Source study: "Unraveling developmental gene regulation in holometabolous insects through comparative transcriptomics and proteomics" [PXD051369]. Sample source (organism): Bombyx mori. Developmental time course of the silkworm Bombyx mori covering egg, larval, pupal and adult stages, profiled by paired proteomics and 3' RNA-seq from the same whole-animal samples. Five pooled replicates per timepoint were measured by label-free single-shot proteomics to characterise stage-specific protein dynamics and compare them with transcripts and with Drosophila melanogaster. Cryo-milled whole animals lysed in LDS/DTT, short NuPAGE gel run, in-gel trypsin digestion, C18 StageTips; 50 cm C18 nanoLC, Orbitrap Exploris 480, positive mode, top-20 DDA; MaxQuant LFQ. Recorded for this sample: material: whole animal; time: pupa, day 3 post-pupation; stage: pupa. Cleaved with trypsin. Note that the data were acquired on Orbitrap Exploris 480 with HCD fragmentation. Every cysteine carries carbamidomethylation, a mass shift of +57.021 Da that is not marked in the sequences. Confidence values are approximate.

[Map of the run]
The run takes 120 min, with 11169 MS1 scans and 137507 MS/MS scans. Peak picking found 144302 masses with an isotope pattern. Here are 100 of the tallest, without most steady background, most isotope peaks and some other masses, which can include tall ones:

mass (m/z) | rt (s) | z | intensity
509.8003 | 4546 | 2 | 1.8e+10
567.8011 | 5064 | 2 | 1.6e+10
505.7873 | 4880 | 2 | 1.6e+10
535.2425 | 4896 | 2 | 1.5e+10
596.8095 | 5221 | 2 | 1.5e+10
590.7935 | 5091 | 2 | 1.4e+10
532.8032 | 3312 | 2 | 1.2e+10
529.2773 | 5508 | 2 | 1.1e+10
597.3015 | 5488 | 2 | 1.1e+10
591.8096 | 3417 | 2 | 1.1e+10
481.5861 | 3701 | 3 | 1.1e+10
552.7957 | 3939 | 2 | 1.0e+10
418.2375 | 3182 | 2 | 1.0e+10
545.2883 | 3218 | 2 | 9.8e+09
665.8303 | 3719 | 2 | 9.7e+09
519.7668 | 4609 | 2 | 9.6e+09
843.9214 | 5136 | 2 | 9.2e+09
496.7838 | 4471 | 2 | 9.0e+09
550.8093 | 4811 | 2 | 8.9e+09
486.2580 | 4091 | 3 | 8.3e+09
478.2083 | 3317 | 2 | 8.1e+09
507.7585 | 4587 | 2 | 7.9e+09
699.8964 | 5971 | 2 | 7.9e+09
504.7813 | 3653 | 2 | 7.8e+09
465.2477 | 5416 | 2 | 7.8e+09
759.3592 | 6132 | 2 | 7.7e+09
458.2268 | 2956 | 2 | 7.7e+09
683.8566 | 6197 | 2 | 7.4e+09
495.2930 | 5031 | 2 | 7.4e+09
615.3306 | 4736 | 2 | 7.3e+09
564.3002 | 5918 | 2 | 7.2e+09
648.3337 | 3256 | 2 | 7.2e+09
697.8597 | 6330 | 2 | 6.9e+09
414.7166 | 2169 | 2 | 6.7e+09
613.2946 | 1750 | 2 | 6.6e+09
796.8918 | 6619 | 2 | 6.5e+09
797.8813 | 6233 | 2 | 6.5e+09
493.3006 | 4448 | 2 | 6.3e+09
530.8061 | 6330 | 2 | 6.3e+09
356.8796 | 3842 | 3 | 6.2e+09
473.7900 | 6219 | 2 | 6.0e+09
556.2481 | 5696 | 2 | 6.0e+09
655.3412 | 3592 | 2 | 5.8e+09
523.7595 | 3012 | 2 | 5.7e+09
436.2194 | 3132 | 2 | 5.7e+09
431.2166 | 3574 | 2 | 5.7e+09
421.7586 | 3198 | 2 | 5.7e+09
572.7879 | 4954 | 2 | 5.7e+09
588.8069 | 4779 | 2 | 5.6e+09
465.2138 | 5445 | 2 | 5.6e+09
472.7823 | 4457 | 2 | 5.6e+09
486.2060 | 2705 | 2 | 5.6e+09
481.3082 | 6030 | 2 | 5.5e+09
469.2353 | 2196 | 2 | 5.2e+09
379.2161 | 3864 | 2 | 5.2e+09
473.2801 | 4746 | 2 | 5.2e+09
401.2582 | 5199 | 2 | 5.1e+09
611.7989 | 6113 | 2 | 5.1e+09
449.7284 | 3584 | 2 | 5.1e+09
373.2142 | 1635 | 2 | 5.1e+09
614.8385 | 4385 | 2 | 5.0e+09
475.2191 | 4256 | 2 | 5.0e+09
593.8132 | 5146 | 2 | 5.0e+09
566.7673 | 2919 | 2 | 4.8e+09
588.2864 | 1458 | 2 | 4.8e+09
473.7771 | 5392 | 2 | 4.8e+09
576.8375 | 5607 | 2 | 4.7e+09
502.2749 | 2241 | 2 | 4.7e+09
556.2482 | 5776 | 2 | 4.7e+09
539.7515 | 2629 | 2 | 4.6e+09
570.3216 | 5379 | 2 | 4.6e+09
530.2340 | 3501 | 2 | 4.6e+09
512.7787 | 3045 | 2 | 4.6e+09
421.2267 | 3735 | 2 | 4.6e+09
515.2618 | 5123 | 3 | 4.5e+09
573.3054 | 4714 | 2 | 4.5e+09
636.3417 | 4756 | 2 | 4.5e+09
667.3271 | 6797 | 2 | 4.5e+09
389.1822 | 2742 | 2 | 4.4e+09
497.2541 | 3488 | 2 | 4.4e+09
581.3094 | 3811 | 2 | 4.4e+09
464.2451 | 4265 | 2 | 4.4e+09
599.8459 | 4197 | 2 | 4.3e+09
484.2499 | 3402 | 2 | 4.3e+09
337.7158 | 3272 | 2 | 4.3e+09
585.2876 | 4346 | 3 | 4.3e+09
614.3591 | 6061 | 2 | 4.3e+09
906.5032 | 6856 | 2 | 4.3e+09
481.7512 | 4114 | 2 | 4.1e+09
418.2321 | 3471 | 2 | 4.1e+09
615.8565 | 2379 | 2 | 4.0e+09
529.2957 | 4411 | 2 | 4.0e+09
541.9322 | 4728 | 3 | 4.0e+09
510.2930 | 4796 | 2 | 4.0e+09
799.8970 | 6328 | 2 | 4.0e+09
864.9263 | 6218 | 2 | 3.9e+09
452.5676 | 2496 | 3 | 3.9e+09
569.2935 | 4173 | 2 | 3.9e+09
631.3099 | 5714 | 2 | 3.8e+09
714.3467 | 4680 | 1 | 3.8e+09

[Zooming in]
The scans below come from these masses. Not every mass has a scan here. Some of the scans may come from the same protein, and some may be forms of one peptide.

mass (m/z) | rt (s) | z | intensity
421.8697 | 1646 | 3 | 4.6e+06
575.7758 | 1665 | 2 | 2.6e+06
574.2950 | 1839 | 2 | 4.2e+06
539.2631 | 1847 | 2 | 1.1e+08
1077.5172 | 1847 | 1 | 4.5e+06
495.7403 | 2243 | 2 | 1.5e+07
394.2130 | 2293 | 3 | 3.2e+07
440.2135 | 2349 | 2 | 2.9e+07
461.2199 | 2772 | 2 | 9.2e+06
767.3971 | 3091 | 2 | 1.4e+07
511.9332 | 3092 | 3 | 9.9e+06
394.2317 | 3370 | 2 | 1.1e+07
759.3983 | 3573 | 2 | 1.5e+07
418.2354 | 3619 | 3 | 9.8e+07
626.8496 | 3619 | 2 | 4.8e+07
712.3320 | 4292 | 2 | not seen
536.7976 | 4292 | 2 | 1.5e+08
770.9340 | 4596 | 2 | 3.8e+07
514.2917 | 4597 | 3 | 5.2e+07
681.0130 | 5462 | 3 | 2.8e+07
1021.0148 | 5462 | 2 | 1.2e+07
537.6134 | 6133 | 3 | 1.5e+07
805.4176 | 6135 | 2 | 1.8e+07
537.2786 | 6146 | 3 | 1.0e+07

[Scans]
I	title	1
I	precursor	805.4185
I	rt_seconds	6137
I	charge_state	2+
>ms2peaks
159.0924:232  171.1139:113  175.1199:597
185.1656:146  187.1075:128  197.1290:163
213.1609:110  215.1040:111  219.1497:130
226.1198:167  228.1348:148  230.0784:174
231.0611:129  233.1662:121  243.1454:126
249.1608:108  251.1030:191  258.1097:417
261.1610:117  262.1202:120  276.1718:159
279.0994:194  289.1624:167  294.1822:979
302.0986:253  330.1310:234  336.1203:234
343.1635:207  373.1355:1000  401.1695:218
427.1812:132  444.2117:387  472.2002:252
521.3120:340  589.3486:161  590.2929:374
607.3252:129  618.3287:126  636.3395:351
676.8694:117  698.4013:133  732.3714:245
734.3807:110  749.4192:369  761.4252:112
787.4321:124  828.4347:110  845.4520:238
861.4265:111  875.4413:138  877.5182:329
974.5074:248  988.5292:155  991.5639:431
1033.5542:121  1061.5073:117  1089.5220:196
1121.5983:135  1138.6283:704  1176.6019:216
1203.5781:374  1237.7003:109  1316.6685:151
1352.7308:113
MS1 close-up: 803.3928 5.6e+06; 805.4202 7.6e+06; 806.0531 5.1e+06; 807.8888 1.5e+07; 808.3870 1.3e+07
Leading candidate: AADDVFNKIDNIFK
P(correct): 99%
Lower-ranked matches: n/a
Protein: Adenylate kinase (100329147, D2Y062)
What each peak is:
m/z 294.1822: y(2)
m/z 521.3120: y(4)
m/z 636.3395: y(5)
m/z 749.4192: y(6)
m/z 877.5182: y(7)
m/z 991.5639: y(8)
m/z 1138.6283: y(9)
m/z 1237.7003: y(10)
m/z 1352.7308: y(11)
m/z 676.8694: y(11)++
m/z 734.3807: y(12)++
m/z 258.1097: b(3)
m/z 373.1355: b(4)
m/z 472.2002: b(5)
m/z 861.4265: b(8)
m/z 974.5074: b(9)
m/z 1089.5220: b(10)
m/z 1203.5781: b(11)
m/z 1316.6685: b(12)
m/z 732.3714: b(13)++
m/z 276.1718: y(2)-H2O
m/z 618.3287: y(5)-H2O
m/z 1121.5983: y(9)-NH3
m/z 444.2117: a(5)
m/z 187.1075: internal-DV-CO
m/z 215.1040: internal-DV
m/z 228.1348: internal-NI
m/z 230.0784: internal-DN
m/z 231.0611: internal-DD
m/z 233.1662: internal-IF-CO
m/z 243.1454: internal-NK
m/z 261.1610: internal-IF
m/z 262.1202: internal-FN
m/z 302.0986: internal-ADD
m/z 330.1310: internal-DDV
m/z 343.1635: internal-IDN
m/z 401.1695: internal-ADDV

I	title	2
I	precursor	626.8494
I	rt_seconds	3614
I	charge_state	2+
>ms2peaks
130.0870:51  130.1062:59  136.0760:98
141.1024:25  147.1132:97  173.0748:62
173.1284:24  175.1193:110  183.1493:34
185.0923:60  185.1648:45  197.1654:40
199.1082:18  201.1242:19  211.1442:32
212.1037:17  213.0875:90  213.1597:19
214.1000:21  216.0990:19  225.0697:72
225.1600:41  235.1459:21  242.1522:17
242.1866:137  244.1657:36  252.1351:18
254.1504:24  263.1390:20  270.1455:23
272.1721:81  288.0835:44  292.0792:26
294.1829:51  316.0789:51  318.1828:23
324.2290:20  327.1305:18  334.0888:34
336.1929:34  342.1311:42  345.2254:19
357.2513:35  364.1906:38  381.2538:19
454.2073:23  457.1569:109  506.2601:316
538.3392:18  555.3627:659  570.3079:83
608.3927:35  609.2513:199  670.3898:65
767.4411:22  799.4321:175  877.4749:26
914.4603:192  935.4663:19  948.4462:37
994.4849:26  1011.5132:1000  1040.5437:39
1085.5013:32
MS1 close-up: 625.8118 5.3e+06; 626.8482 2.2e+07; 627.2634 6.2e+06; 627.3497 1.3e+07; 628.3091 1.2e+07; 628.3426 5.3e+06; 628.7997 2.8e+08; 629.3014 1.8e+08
Leading candidate: LKPDEDPLGIR
P(correct): 99%
Lower-ranked matches: n/a
Protein: Adenylate kinase (100329147, D2Y062)
What each peak is:
m/z 175.1193: y(1)
m/z 345.2254: y(3)
m/z 555.3627: y(5)
m/z 670.3898: y(6)
m/z 799.4321: y(7)
m/z 914.4603: y(8)
m/z 1011.5132: y(9)
m/z 506.2601: y(9)++
m/z 570.3079: y(10)++
m/z 242.1866: b(2)
m/z 538.3392: y(5)-NH3
m/z 994.4849: y(9)-NH3
m/z 225.1600: b(2)-NH3
m/z 183.1493: internal-PL-CO
m/z 185.0923: internal-PD-CO
m/z 211.1442: internal-PL
m/z 213.0875: internal-PD
m/z 342.1311: internal-PDE
m/z 381.2538: internal-PLGI
m/z 457.1569: internal-PDED

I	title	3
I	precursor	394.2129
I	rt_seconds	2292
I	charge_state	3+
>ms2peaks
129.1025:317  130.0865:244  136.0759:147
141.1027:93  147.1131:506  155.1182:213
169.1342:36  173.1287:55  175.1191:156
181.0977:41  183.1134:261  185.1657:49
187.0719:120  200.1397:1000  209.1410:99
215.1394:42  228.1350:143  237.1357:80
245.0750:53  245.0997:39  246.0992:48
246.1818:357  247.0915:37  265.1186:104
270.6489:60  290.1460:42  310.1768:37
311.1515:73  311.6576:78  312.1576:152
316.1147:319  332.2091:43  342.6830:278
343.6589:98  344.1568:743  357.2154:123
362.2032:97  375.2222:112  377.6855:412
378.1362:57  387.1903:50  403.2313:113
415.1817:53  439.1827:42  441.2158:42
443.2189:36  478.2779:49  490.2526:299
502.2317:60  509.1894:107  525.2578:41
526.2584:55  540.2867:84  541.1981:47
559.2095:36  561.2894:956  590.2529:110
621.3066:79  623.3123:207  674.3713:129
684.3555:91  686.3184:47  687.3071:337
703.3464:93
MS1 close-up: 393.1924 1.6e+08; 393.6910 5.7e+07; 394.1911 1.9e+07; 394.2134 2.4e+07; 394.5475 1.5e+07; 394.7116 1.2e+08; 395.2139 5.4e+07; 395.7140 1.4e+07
Leading candidate: HVLQYHIDR
P(correct): 90%
Lower-ranked matches: n/a
Protein: Endoplasmic reticulum lectin 1 (A0A8R1WIS1)
What each peak is:
m/z 175.1191: y(1)
m/z 290.1460: y(2)
m/z 403.2313: y(3)
m/z 540.2867: y(4)
m/z 270.6489: y(4)++
m/z 703.3464: y(5)
m/z 237.1357: b(2)
m/z 478.2779: b(4)
m/z 686.3184: y(5)-NH3
m/z 332.2091: b(3)-H2O
m/z 209.1410: a(2)
m/z 136.0759: Y immonium
Probable second peptide in the scan: NLADEVK [z=2] - y(1) 147.1131, b(2) 228.1350, y(2) 246.1818, y(3) 375.2222, y(4) 490.2526, y(5) 561.2894, y(6) 674.3713

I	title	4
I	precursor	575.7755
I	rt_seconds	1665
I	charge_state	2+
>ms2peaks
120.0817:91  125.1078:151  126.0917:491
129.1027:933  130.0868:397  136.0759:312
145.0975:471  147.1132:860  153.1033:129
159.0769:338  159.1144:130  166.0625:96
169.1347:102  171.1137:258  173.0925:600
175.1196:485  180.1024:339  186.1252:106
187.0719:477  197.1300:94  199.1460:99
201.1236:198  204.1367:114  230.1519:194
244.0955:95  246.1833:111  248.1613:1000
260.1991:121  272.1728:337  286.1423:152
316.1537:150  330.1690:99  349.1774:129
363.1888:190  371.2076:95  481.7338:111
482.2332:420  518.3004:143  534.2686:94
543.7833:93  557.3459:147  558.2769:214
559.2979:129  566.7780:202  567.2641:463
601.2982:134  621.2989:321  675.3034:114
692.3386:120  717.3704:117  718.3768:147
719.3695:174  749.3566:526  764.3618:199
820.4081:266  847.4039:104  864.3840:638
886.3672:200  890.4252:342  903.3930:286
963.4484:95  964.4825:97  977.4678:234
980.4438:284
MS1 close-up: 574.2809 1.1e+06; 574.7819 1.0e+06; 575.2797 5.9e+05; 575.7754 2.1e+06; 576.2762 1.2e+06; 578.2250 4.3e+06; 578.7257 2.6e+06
Leading candidate: LM[Oxidation]DNADQTVK
P(correct): 75%
Lower-ranked matches: TALDGASNSTGR via the M+1 peak (10%)
The fragments do not clearly separate these candidates.
Protein: Endoplasmic reticulum lectin 1 (A0A8R1WIS1), if the peptide is right
What each peak is, taking the likeliest candidate:
m/z 147.1132: y(1)
m/z 246.1833: y(2)
m/z 890.4252: y(8)
m/z 129.1027: y(1)-H2O
m/z 130.0868: y(1)-NH3
m/z 197.1300: b(2)-CH4SO
m/z 566.7780: precursor-H2O++
m/z 567.2641: precursor-NH3++

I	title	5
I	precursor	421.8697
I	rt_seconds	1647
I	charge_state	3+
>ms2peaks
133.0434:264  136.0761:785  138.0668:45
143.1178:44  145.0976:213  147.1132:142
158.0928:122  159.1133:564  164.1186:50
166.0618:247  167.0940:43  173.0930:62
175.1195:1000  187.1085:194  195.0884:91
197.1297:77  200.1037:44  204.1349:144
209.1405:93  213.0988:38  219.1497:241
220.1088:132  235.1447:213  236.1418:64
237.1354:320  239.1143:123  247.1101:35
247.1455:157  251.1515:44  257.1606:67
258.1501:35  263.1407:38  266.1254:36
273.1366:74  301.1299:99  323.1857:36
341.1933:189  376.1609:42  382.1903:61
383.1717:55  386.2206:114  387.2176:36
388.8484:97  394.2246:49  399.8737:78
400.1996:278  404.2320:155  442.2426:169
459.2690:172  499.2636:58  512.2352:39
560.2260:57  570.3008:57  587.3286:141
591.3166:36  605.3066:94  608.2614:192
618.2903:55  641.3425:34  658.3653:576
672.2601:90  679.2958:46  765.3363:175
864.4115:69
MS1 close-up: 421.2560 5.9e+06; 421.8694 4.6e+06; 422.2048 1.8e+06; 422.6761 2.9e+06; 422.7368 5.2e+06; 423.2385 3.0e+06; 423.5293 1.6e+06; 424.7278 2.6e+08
Leading candidate: VHYVCYTHGK
P(correct): 99%
Lower-ranked matches: n/a
Protein: Endoplasmic reticulum lectin 1 (A0A8R1WIS1)
What each peak is:
m/z 147.1132: y(1)
m/z 204.1349: y(2)
m/z 341.1933: y(3)
m/z 442.2426: y(4)
m/z 605.3066: y(5)
m/z 765.3363: y(6)
m/z 383.1717: y(6)++
m/z 864.4115: y(7)
m/z 388.8484: y(9)+++
m/z 237.1354: b(2)
m/z 400.1996: b(3)
m/z 499.2636: b(4)
m/z 187.1085: y(2)-NH3
m/z 323.1857: y(3)-H2O
m/z 382.1903: b(3)-H2O
m/z 209.1405: a(2)
m/z 560.2260: internal-HYVC
m/z 133.0434: C(cam) immonium
m/z 136.0761: Y immonium

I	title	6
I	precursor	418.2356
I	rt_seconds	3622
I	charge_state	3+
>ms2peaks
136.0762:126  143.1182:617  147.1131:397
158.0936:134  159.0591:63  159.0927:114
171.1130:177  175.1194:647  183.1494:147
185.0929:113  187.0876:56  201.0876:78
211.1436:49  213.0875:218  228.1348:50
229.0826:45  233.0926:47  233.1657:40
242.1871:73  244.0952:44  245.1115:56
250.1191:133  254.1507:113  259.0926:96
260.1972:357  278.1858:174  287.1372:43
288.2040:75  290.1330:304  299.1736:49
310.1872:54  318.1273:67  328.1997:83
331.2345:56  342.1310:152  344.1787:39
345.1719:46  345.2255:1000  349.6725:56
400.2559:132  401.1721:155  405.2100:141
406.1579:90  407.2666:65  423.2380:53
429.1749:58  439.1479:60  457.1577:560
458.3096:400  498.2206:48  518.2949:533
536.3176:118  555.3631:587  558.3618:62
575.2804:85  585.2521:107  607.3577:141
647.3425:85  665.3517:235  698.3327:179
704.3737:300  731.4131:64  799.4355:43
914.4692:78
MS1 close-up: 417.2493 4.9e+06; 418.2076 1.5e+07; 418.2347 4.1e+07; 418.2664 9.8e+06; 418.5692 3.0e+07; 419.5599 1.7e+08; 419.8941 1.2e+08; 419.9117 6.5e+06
Same neutral mass as scan 2, in a different charge state and at about the same time. Recurring here: scan 2's b(2), y(1), y(3), y(5), y(7) and y(8).
Leading candidate: LKPDEDPLGIR
P(correct): 99%
Lower-ranked matches: n/a
Protein: Adenylate kinase (100329147, D2Y062)
What each peak is:
m/z 175.1194: y(1)
m/z 288.2040: y(2)
m/z 345.2255: y(3)
m/z 458.3096: y(4)
m/z 555.3631: y(5)
m/z 278.1858: y(5)++
m/z 799.4355: y(7)
m/z 914.4692: y(8)
m/z 242.1871: b(2)
m/z 698.3327: b(6)
m/z 349.6725: b(6)++
m/z 158.0936: y(1)-NH3
m/z 328.1997: y(3)-NH3
m/z 342.1310: internal-PDE
m/z 457.1577: internal-PDED

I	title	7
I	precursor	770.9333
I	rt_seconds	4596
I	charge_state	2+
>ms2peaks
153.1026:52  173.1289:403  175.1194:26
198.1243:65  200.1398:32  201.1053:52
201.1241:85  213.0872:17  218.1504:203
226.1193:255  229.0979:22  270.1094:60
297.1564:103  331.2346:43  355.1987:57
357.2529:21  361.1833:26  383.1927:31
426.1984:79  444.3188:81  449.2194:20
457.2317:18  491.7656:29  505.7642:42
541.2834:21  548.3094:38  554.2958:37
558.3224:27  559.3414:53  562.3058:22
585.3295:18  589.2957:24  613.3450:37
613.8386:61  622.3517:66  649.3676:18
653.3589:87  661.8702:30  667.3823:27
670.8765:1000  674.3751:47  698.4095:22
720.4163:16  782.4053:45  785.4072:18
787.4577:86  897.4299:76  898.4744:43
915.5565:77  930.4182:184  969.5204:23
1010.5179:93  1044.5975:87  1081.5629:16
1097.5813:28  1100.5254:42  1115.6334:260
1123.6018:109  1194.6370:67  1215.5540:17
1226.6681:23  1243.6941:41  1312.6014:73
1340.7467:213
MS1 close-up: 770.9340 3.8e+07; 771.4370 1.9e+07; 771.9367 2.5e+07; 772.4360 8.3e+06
Leading candidate: TVPQAEKLDDLLAK
P(correct): 99%
Lower-ranked matches: n/a
Protein: Adenylate kinase (100329147, D2Y062)
What each peak is:
m/z 218.1504: y(2)
m/z 331.2346: y(3)
m/z 444.3188: y(4)
m/z 559.3414: y(5)
m/z 674.3751: y(6)
m/z 787.4577: y(7)
m/z 915.5565: y(8)
m/z 1044.5975: y(9)
m/z 1115.6334: y(10)
m/z 558.3224: y(10)++
m/z 1243.6941: y(11)
m/z 622.3517: y(11)++
m/z 1340.7467: y(12)
m/z 670.8765: y(12)++
m/z 720.4163: y(13)++
m/z 201.1241: b(2)
m/z 491.7656: b(9)++
m/z 200.1398: y(2)-H2O
m/z 1226.6681: y(11)-NH3
m/z 613.3450: y(11)-H2O++
m/z 613.8386: y(11)-NH3++
m/z 661.8702: y(12)-H2O++
m/z 653.3589: b(12)-H2O++
m/z 173.1289: a(2)
m/z 198.1243: internal-PQ-CO
m/z 226.1193: internal-PQ
m/z 297.1564: internal-PQA
m/z 426.1984: internal-PQAE
m/z 457.2317: internal-LDDL
m/z 554.2958: internal-PQAEK
m/z 667.3823: internal-PQAEKL

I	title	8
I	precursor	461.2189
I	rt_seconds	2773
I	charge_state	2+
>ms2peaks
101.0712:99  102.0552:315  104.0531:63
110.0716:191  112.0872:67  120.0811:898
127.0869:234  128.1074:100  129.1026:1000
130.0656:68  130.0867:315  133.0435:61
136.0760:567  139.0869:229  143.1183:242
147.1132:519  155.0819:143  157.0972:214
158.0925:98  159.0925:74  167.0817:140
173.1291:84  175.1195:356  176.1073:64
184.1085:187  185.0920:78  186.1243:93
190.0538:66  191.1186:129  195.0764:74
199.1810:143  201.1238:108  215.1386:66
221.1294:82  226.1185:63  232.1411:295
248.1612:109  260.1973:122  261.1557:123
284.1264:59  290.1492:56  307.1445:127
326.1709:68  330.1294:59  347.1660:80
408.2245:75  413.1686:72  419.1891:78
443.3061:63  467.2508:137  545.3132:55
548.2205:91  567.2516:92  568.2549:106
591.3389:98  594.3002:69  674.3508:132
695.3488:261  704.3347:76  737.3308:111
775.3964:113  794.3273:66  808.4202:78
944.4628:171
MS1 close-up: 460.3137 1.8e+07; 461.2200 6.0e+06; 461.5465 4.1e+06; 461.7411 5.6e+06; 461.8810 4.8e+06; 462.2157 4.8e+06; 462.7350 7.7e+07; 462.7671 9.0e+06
Leading candidate: [Acetyl]-AADDVFNK
P(correct): 85%
Lower-ranked matches: n/a
Protein: Adenylate kinase (100329147, D2Y062)
What each peak is:
m/z 147.1132: y(1)
m/z 261.1557: y(2)
m/z 408.2245: y(3)
m/z 185.0920: b(2)
m/z 129.1026: y(1)-H2O
m/z 130.0867: y(1)-NH3
m/z 167.0817: b(2)-H2O
m/z 157.0972: a(2)
m/z 330.1294: internal-DDV
m/z 120.0811: F immonium

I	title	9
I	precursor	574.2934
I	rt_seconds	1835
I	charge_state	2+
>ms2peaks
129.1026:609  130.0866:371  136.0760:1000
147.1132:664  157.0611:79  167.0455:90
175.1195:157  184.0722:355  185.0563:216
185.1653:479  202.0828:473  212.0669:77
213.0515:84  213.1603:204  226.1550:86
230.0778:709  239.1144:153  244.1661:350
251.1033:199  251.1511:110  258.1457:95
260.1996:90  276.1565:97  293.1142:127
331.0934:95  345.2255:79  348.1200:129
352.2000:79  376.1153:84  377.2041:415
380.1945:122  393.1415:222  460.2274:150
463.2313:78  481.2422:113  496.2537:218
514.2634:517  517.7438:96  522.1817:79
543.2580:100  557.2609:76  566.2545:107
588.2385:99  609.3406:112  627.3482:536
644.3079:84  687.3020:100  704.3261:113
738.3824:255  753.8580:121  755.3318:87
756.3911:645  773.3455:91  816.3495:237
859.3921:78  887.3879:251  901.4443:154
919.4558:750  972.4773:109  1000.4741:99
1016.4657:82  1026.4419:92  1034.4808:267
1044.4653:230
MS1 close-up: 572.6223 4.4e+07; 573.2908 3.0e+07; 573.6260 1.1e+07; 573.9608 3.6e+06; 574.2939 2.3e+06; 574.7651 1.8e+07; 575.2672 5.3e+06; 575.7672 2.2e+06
Leading candidate: RSDDNVEALK via the M+1 peak
P(correct): 80%
Lower-ranked matches: n/a
Protein: Adenylate kinase (100329147, D2Y062), if the peptide is right
What each peak is:
m/z 147.1132: y(1)
m/z 260.1996: y(2)
m/z 588.2385: b(5)
m/z 687.3020: b(6)
m/z 816.3495: b(7)
m/z 887.3879: b(8)
m/z 1000.4741: b(9)
m/z 129.1026: y(1)-H2O
m/z 130.0866: y(1)-NH3
m/z 859.3921: a(8)
m/z 972.4773: a(9)

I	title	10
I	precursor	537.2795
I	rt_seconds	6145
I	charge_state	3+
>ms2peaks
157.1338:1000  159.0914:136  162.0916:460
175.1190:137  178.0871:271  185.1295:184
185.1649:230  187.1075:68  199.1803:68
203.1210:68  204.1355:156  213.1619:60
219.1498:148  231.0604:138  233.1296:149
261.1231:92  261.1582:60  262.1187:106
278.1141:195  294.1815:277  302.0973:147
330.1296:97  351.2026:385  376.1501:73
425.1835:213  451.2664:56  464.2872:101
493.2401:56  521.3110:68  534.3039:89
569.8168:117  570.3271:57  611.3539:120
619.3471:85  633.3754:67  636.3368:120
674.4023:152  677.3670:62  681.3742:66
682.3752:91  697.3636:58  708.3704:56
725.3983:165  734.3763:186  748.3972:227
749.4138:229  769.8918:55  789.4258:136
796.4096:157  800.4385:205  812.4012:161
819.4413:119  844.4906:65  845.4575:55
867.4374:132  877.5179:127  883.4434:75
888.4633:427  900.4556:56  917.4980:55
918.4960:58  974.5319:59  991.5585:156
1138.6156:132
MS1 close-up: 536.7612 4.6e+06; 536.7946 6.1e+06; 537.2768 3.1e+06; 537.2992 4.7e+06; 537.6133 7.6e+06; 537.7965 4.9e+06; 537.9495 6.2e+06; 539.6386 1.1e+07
The same neutral mass as scan 1, at another charge and at about the same time. Shared peaks include that scan's y(2), y(4), y(5), y(6), y(7), y(8), y(9) and y(12)++.
Leading candidate: AADDVFNKIDNIFK
P(correct): 99%
Lower-ranked matches: n/a
Protein: Adenylate kinase (100329147, D2Y062)
What each peak is:
m/z 294.1815: y(2)
m/z 204.1355: y(3)++
m/z 521.3110: y(4)
m/z 261.1582: y(4)++
m/z 636.3368: y(5)
m/z 749.4138: y(6)
m/z 877.5179: y(7)
m/z 991.5585: y(8)
m/z 1138.6156: y(9)
m/z 569.8168: y(9)++
m/z 619.3471: y(10)++
m/z 734.3763: y(12)++
m/z 769.8918: y(13)++
m/z 974.5319: y(8)-NH3
Probable second peptide in the scan: AIYNFIFGK [z=2] - b(2) 185.1295, y(3) 351.2026, y(4) 464.2872, y(5) 611.3539, y(6) 725.3983, y(7) 888.4633

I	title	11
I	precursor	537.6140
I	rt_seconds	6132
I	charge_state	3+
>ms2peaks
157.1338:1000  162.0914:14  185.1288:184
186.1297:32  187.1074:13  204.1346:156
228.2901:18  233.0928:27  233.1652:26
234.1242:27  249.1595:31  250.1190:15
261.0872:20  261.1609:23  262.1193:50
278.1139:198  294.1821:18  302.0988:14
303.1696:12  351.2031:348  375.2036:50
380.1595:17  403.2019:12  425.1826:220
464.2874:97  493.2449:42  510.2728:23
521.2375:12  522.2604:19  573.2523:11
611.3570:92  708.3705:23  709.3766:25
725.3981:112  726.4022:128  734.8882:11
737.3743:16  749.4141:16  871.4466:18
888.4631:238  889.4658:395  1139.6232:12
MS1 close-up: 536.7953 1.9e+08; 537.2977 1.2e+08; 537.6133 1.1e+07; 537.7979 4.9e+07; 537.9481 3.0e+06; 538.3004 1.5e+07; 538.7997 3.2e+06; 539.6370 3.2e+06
Leading candidate: AADDVFNKIDNIFK via the M+1 peak
P(correct): 55%
Lower-ranked matches: n/a
Protein: Adenylate kinase (100329147, D2Y062), if the peptide is right
What each peak is:
m/z 294.1821: y(2)
m/z 204.1346: y(3)++
m/z 261.1609: y(4)++
m/z 749.4141: y(6)

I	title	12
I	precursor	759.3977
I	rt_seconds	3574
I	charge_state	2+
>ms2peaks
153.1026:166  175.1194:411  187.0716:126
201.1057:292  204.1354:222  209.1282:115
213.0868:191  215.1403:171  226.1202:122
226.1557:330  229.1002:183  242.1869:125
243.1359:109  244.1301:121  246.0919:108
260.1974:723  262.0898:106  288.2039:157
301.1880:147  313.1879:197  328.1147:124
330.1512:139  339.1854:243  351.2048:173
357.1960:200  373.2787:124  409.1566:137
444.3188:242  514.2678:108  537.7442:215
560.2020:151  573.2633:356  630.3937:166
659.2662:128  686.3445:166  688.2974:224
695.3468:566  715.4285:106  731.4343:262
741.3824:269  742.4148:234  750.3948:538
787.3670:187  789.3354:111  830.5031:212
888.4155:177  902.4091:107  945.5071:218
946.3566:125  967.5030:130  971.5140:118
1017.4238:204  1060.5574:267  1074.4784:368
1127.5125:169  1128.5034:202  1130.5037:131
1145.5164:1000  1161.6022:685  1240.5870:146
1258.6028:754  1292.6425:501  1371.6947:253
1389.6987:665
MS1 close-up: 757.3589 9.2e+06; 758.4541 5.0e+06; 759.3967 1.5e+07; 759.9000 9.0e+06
Leading candidate: KPMTDDVTGEALIK
P(correct): 99%
Lower-ranked matches: n/a
Protein: Adenylate kinase (100329147, D2Y062)
What each peak is:
m/z 260.1974: y(2)
m/z 373.2787: y(3)
m/z 444.3188: y(4)
m/z 731.4343: y(7)
m/z 830.5031: y(8)
m/z 1060.5574: y(10)
m/z 1161.6022: y(11)
m/z 1292.6425: y(12)
m/z 1389.6987: y(13)
m/z 695.3468: y(13)++
m/z 226.1557: b(2)
m/z 357.1960: b(3)
m/z 688.2974: b(6)
m/z 787.3670: b(7)
m/z 888.4155: b(8)
m/z 1074.4784: b(10)
m/z 537.7442: b(10)++
m/z 1145.5164: b(11)
m/z 1258.6028: b(12)
m/z 1371.6947: b(13)
m/z 686.3445: b(13)++
m/z 242.1869: y(2)-H2O
m/z 209.1282: b(2)-NH3
m/z 339.1854: b(3)-H2O
m/z 1127.5125: b(11)-H2O
m/z 1240.5870: b(12)-H2O
m/z 750.3948: precursor-H2O++
m/z 187.0716: internal-GE
m/z 201.1057: internal-PM-CO
m/z 229.1002: internal-PM
m/z 330.1512: internal-PMT
m/z 560.2020: internal-PMTDD

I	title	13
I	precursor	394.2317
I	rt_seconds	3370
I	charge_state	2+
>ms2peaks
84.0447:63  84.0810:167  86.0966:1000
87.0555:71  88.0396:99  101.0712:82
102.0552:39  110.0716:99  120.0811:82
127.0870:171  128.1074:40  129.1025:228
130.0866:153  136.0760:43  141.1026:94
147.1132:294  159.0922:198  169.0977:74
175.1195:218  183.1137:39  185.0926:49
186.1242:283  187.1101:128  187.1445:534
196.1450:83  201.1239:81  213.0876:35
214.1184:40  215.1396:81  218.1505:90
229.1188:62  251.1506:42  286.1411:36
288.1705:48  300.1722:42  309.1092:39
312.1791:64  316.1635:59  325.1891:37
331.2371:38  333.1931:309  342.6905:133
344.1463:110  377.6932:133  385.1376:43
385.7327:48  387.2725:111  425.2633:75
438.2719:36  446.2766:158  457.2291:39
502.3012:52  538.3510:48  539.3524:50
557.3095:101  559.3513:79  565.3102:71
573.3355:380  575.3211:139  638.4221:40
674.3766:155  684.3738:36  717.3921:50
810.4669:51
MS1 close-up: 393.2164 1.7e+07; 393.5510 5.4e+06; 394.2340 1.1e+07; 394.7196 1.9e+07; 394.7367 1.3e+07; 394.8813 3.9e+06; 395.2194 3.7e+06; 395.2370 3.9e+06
Relative to scan 7, the neutral mass is about 753.40 Da lighter. Recurring here: that scan's y(2), y(3), y(5) and y(6).
Leading candidate: LDDLLAK
P(correct): 90%
Lower-ranked matches: n/a
Protein: Adenylate kinase (100329147, D2Y062)
What each peak is:
m/z 147.1132: y(1)
m/z 218.1505: y(2)
m/z 331.2371: y(3)
m/z 559.3513: y(5)
m/z 674.3766: y(6)
m/z 229.1188: b(2)
m/z 344.1463: b(3)
m/z 457.2291: b(4)
m/z 129.1025: y(1)-H2O
m/z 130.0866: y(1)-NH3
m/z 201.1239: a(2)
m/z 84.0810: K-NH3 immonium
m/z 86.0966: L/I immonium
m/z 88.0396: D immonium

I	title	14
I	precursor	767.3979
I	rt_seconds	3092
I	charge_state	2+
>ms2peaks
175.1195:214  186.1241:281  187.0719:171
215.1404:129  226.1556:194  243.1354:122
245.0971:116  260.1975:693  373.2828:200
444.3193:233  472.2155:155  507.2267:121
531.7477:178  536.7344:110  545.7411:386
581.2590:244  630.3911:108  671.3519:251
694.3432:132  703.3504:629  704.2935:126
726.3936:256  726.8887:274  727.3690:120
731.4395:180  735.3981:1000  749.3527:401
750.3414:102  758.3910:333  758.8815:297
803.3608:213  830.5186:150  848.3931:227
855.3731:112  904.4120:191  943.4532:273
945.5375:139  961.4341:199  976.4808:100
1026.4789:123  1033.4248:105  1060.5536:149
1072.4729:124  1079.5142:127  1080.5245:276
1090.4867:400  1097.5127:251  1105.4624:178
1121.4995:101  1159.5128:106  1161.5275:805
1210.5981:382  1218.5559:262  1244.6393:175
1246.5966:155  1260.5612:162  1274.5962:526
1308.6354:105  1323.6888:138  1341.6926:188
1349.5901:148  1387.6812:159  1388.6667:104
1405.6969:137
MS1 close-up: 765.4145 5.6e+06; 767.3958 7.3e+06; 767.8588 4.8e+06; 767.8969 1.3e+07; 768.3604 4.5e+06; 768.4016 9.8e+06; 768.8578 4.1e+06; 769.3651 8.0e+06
Against scan 12, this peptide measures about 16.00 Da heavier. Shared peaks include scan 12's b(2), y(2), y(3), y(4), y(7) and y(10). Moved by the same mass, divided by the ion's charge: scan 12's b(6) to 704.2935, b(7) to 803.3608, b(8) to 904.4120, b(10) to 1090.4867, b(10)++ to 545.7411.
Leading candidate: KPM[Oxidation]TDDVTGEALIK
P(correct): 99%
Lower-ranked matches: n/a
Protein: Adenylate kinase (100329147, D2Y062)
What each peak is:
m/z 260.1975: y(2)
m/z 373.2828: y(3)
m/z 444.3193: y(4)
m/z 630.3911: y(6)
m/z 731.4395: y(7)
m/z 945.5375: y(9)
m/z 1060.5536: y(10)
m/z 1308.6354: y(12)
m/z 1405.6969: y(13)
m/z 703.3504: y(13)++
m/z 226.1556: b(2)
m/z 704.2935: b(6)
m/z 803.3608: b(7)
m/z 904.4120: b(8)
m/z 961.4341: b(9)
m/z 1090.4867: b(10)
m/z 545.7411: b(10)++
m/z 581.2590: b(11)++
m/z 1274.5962: b(12)
m/z 1387.6812: b(13)
m/z 694.3432: b(13)++
m/z 1244.6393: y(12)-CH4SO
m/z 1341.6926: y(13)-CH4SO
m/z 1388.6667: y(13)-NH3
m/z 671.3519: y(13)-CH4SO++
m/z 472.2155: b(9)-H2O++
m/z 1026.4789: b(10)-CH4SO
m/z 1072.4729: b(10)-H2O
m/z 536.7344: b(10)-H2O++
m/z 1097.5127: b(11)-CH4SO
m/z 1210.5981: b(12)-CH4SO
m/z 1323.6888: b(13)-CH4SO
m/z 1246.5966: a(12)
m/z 735.3981: precursor-CH4SO++
m/z 758.3910: precursor-H2O++
m/z 758.8815: precursor-NH3++
m/z 187.0719: internal-GE
m/z 245.0971: internal-PM[Oxidation]

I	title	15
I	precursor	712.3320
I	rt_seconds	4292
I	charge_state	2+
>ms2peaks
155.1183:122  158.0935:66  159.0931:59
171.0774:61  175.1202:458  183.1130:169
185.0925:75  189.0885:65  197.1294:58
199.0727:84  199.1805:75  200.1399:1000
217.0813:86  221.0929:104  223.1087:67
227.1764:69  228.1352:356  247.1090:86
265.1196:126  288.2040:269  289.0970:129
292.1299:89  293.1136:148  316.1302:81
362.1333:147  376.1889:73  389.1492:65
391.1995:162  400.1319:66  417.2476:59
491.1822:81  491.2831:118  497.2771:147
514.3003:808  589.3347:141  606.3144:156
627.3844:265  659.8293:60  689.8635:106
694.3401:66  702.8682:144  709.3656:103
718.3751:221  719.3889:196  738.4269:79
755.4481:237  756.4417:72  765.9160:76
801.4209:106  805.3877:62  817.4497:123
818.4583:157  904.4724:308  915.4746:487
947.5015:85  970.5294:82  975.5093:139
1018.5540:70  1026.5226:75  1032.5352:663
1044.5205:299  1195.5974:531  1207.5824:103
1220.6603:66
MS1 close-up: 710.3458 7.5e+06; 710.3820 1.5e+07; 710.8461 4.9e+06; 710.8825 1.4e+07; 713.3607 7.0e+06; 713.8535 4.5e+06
Leading candidate: ESYECQLPELR
P(correct): 99%
Lower-ranked matches: n/a
Protein: Endoplasmic reticulum lectin 1 (A0A8R1WIS1)
What each peak is:
m/z 175.1202: y(1)
m/z 288.2040: y(2)
m/z 417.2476: y(3)
m/z 514.3003: y(4)
m/z 627.3844: y(5)
m/z 755.4481: y(6)
m/z 915.4746: y(7)
m/z 1044.5205: y(8)
m/z 1207.5824: y(9)
m/z 217.0813: b(2)
m/z 158.0935: y(1)-NH3
m/z 497.2771: y(4)-NH3
m/z 199.0727: b(2)-H2O
m/z 362.1333: b(3)-H2O
m/z 491.1822: b(4)-H2O
m/z 189.0885: a(2)
Probable second peptide in the scan: NLYGASVEATIER [z=2] - b(2) 228.1352, b(3) 391.1995, y(5) 589.3347, y(6) 718.3751, y(7) 817.4497, y(8) 904.4724, y(9) 975.5093, y(10) 1032.5352, y(11) 1195.5974

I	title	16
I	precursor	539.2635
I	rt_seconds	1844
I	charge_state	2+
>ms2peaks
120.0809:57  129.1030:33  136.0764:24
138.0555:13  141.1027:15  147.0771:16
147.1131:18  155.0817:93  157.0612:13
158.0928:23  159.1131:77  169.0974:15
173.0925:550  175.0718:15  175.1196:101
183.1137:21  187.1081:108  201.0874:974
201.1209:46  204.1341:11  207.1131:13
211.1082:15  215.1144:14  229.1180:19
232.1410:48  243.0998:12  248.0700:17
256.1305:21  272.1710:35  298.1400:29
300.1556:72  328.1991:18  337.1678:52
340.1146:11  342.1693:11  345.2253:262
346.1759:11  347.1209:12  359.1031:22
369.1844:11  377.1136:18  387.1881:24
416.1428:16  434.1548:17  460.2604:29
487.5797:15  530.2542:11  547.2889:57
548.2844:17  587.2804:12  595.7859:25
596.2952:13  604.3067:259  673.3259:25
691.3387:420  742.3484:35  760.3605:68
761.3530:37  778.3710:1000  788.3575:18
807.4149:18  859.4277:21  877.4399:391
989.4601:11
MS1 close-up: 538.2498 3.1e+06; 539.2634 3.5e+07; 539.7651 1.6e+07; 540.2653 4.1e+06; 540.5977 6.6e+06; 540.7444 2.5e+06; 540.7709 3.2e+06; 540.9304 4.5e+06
Leading candidate: AEVSSGSDLGR
P(correct): 99%
Lower-ranked matches: n/a
Protein: Adenylate kinase (100329147, D2Y062)
What each peak is:
m/z 175.1196: y(1)
m/z 232.1410: y(2)
m/z 345.2253: y(3)
m/z 547.2889: y(5)
m/z 604.3067: y(6)
m/z 691.3387: y(7)
m/z 346.1759: y(7)++
m/z 778.3710: y(8)
m/z 877.4399: y(9)
m/z 201.0874: b(2)
m/z 300.1556: b(3)
m/z 387.1881: b(4)
m/z 158.0928: y(1)-NH3
m/z 215.1144: y(2)-NH3
m/z 328.1991: y(3)-NH3
m/z 587.2804: y(6)-NH3
m/z 673.3259: y(7)-H2O
m/z 337.1678: y(7)-H2O++
m/z 760.3605: y(8)-H2O
m/z 859.4277: y(9)-H2O
m/z 989.4601: y(10)-NH3
m/z 173.0925: a(2)
m/z 530.2542: precursor-H2O++
m/z 147.0771: internal-SS-CO
m/z 157.0612: internal-SS-H2O
m/z 159.1131: internal-VS-CO
m/z 169.0974: internal-VS-H2O
m/z 175.0718: internal-SS
m/z 187.1081: internal-VS
m/z 211.1082: internal-EV-H2O
m/z 229.1180: internal-EV
m/z 347.1209: internal-SGSD

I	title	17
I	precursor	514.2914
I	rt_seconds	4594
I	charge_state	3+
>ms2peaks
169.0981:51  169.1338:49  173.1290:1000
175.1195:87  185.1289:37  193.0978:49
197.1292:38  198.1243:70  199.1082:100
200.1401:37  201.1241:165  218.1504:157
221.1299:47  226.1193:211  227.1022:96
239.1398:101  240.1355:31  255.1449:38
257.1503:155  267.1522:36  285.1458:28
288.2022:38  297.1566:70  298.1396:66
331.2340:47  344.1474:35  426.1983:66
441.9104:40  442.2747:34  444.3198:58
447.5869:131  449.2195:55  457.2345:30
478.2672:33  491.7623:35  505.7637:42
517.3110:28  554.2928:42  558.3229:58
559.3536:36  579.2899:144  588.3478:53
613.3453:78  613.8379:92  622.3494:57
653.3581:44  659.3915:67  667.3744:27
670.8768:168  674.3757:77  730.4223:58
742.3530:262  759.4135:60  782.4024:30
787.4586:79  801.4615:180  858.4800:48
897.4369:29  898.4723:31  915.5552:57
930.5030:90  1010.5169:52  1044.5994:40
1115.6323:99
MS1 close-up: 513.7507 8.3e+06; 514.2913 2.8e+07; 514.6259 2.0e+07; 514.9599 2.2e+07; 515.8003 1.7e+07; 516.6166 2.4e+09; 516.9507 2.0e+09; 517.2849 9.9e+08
Same neutral mass as scan 7, at another charge and at about the same time. The peaks in common include that scan's y(6), y(7), y(8), y(9), y(10), y(10)++, y(11)++ and y(12)++.
Leading candidate: TVPQAEKLDDLLAK
P(correct): 99%
Lower-ranked matches: n/a
Protein: Adenylate kinase (100329147, D2Y062)
What each peak is:
m/z 218.1504: y(2)
m/z 331.2340: y(3)
m/z 444.3198: y(4)
m/z 559.3536: y(5)
m/z 674.3757: y(6)
m/z 787.4586: y(7)
m/z 915.5552: y(8)
m/z 1044.5994: y(9)
m/z 1115.6323: y(10)
m/z 558.3229: y(10)++
m/z 622.3494: y(11)++
m/z 670.8768: y(12)++
m/z 447.5869: y(12)+++
m/z 201.1241: b(2)
m/z 491.7623: b(9)++
m/z 200.1401: y(2)-H2O
m/z 613.3453: y(11)-H2O++
m/z 613.8379: y(11)-NH3++
m/z 653.3581: b(12)-H2O++
m/z 173.1290: a(2)
m/z 169.1338: internal-VP-CO
m/z 185.1289: internal-LA
m/z 197.1292: internal-VP
m/z 198.1243: internal-PQ-CO
m/z 226.1193: internal-PQ
m/z 297.1566: internal-PQA
m/z 344.1474: internal-LDD
m/z 426.1983: internal-PQAE
m/z 457.2345: internal-LDDL
m/z 554.2928: internal-PQAEK

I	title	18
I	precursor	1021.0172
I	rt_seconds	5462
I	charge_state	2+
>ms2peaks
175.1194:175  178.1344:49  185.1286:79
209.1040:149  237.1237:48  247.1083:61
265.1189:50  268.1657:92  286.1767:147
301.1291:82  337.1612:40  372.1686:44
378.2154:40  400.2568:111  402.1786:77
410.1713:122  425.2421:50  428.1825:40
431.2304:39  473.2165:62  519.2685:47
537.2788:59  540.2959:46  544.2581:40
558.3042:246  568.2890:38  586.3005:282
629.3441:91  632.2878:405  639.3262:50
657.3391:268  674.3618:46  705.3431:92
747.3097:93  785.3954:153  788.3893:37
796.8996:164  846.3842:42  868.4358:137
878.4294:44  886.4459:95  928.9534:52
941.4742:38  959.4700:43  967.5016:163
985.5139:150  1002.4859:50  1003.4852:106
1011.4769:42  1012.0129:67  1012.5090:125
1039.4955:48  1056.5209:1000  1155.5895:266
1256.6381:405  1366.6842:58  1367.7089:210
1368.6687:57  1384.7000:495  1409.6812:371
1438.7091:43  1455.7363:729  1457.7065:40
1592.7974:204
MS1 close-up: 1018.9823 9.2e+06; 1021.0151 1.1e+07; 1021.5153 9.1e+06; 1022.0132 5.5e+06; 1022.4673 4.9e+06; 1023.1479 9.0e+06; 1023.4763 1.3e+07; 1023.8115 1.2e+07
Leading candidate: LATYHAQTVPLVDYYMR
P(correct): 99%
Lower-ranked matches: n/a
Protein: Adenylate kinase (100329147, D2Y062)
What each peak is:
m/z 175.1194: y(1)
m/z 632.2878: y(4)
m/z 747.3097: y(5)
m/z 846.3842: y(6)
m/z 959.4700: y(7)
m/z 1056.5209: y(8)
m/z 1155.5895: y(9)
m/z 1256.6381: y(10)
m/z 1384.7000: y(11)
m/z 1455.7363: y(12)
m/z 1592.7974: y(13)
m/z 796.8996: y(13)++
m/z 878.4294: y(14)++
m/z 928.9534: y(15)++
m/z 185.1286: b(2)
m/z 286.1767: b(3)
m/z 586.3005: b(5)
m/z 657.3391: b(6)
m/z 785.3954: b(7)
m/z 886.4459: b(8)
m/z 985.5139: b(9)
m/z 868.4358: b(15)++
m/z 1039.4955: y(8)-NH3
m/z 1366.6842: y(11)-H2O
m/z 1438.7091: y(12)-NH3
m/z 788.3893: y(13)-NH3++
m/z 268.1657: b(3)-H2O
m/z 431.2304: b(4)-H2O
m/z 568.2890: b(5)-H2O
m/z 639.3262: b(6)-H2O
m/z 967.5016: b(9)-H2O
m/z 558.3042: a(5)
m/z 629.3441: a(6)
m/z 1012.0129: precursor-H2O++
m/z 1012.5090: precursor-NH3++
m/z 209.1040: internal-HA
m/z 237.1237: internal-TY-CO
m/z 247.1083: internal-TY-H2O
m/z 265.1189: internal-TY
m/z 301.1291: internal-YH
m/z 337.1612: internal-HAQ
m/z 372.1686: internal-YHA
m/z 402.1786: internal-TYH
m/z 425.2421: internal-PLVD
m/z 473.2165: internal-ATYH

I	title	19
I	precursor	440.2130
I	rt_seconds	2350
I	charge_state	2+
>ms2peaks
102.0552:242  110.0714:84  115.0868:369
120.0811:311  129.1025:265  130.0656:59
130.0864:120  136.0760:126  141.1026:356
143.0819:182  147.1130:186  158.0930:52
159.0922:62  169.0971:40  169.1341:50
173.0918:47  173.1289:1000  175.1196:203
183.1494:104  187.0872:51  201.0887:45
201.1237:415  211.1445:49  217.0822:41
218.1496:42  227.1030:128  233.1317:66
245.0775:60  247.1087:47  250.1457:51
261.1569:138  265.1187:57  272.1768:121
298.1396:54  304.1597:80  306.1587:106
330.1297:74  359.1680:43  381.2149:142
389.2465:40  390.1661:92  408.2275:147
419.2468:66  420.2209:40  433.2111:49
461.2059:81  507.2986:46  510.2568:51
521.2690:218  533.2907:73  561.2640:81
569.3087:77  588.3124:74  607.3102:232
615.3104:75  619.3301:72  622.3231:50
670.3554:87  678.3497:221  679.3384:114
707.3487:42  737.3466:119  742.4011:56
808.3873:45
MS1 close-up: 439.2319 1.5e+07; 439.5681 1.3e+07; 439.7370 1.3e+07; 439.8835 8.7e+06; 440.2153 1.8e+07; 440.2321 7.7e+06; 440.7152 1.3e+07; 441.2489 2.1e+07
Against scan 8, this peptide measures about 42.01 Da lighter. The peaks in common include scan 8's y(1), y(2) and y(3). Moved by the same mass: that scan's b(2) to 143.0819.
Leading candidate: AADDVFNK
P(correct): 99%
Lower-ranked matches: n/a
Protein: Adenylate kinase (100329147, D2Y062)
What each peak is:
m/z 147.1130: y(1)
m/z 261.1569: y(2)
m/z 408.2275: y(3)
m/z 507.2986: y(4)
m/z 622.3231: y(5)
m/z 737.3466: y(6)
m/z 808.3873: y(7)
m/z 143.0819: b(2)
m/z 129.1025: y(1)-H2O
m/z 130.0864: y(1)-NH3
m/z 115.0868: a(2)
m/z 330.1297: internal-DDV
m/z 120.0811: F immonium

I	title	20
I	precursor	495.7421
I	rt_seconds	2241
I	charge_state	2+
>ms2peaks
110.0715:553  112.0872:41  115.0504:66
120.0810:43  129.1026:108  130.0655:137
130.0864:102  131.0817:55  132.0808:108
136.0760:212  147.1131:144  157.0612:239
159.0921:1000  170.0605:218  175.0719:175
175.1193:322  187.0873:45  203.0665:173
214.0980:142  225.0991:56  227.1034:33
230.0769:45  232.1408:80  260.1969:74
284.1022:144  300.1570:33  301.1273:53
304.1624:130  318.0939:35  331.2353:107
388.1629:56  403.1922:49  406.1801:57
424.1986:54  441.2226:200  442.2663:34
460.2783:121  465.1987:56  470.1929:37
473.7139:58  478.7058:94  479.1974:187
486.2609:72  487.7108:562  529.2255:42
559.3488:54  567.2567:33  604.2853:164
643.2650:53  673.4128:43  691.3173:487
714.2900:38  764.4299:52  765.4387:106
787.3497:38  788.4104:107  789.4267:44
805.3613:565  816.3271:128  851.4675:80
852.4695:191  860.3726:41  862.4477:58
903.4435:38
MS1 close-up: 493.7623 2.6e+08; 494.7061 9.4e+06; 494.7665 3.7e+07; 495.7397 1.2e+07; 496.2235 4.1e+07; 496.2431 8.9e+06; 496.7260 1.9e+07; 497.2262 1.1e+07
Leading candidate: SDDNVEALK
P(correct): 90%
Lower-ranked matches: n/a
Protein: Adenylate kinase (100329147, D2Y062)
What each peak is:
m/z 147.1131: y(1)
m/z 260.1969: y(2)
m/z 331.2353: y(3)
m/z 460.2783: y(4)
m/z 559.3488: y(5)
m/z 788.4104: y(7)
m/z 903.4435: y(8)
m/z 203.0665: b(2)
m/z 318.0939: b(3)
m/z 129.1026: y(1)-H2O
m/z 130.0864: y(1)-NH3
m/z 442.2663: y(4)-H2O
m/z 175.0719: a(2)

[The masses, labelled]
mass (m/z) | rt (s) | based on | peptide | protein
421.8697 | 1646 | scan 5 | VHYVCYTHGK | Endoplasmic reticulum lectin 1 (A0A8R1WIS1)
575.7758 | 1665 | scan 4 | LM[Oxidation]DNADQTVK (uncertain) | Endoplasmic reticulum lectin 1 (A0A8R1WIS1), if the peptide is right
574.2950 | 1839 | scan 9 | RSDDNVEALK via the M+1 peak (uncertain) | Adenylate kinase (D2Y062), if the peptide is right
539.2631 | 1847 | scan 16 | AEVSSGSDLGR | Adenylate kinase (D2Y062)
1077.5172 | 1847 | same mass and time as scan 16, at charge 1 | AEVSSGSDLGR | Adenylate kinase (D2Y062)
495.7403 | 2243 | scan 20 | SDDNVEALK | Adenylate kinase (D2Y062)
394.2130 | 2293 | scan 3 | HVLQYHIDR | Endoplasmic reticulum lectin 1 (A0A8R1WIS1)
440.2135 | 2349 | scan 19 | AADDVFNK | Adenylate kinase (D2Y062)
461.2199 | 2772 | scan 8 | [Acetyl]-AADDVFNK | Adenylate kinase (D2Y062)
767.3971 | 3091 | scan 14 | KPM[Oxidation]TDDVTGEALIK | Adenylate kinase (D2Y062)
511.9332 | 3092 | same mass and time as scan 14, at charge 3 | KPM[Oxidation]TDDVTGEALIK | Adenylate kinase (D2Y062)
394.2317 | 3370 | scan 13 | LDDLLAK | Adenylate kinase (D2Y062)
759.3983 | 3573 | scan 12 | KPMTDDVTGEALIK | Adenylate kinase (D2Y062)
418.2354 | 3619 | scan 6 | LKPDEDPLGIR | Adenylate kinase (D2Y062)
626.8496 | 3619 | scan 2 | LKPDEDPLGIR | Adenylate kinase (D2Y062)
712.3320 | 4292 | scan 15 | ESYECQLPELR | Endoplasmic reticulum lectin 1 (A0A8R1WIS1)
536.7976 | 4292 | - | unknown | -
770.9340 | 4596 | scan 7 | TVPQAEKLDDLLAK | Adenylate kinase (D2Y062)
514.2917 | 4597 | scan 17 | TVPQAEKLDDLLAK | Adenylate kinase (D2Y062)
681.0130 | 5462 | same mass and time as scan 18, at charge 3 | LATYHAQTVPLVDYYMR | Adenylate kinase (D2Y062)
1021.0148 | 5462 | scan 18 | LATYHAQTVPLVDYYMR | Adenylate kinase (D2Y062)
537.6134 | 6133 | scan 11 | AADDVFNKIDNIFK via the M+1 peak (uncertain) | Adenylate kinase (D2Y062), if the peptide is right
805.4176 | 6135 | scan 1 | AADDVFNKIDNIFK | Adenylate kinase (D2Y062)
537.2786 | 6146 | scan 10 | AADDVFNKIDNIFK | Adenylate kinase (D2Y062)

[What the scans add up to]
- Scans 1, 2, 6, 7, 8, 10, 12, 13, 14, 16, 17, 18, 19 and 20: 9 peptides of Adenylate kinase (100329147, D2Y062). These scans cover residues 10-20, 55-65, 107-120, 164-177, 179-187, 190-206 and 218-231 of its 242 residues. Scans 9 and 11 may belong here too.
- Scans 3, 5 and 15: 3 peptides of Endoplasmic reticulum lectin 1 (A0A8R1WIS1). These scans cover residues 66-76, 200-209 and 371-379 of its 517 residues. Scan 4 may belong here too.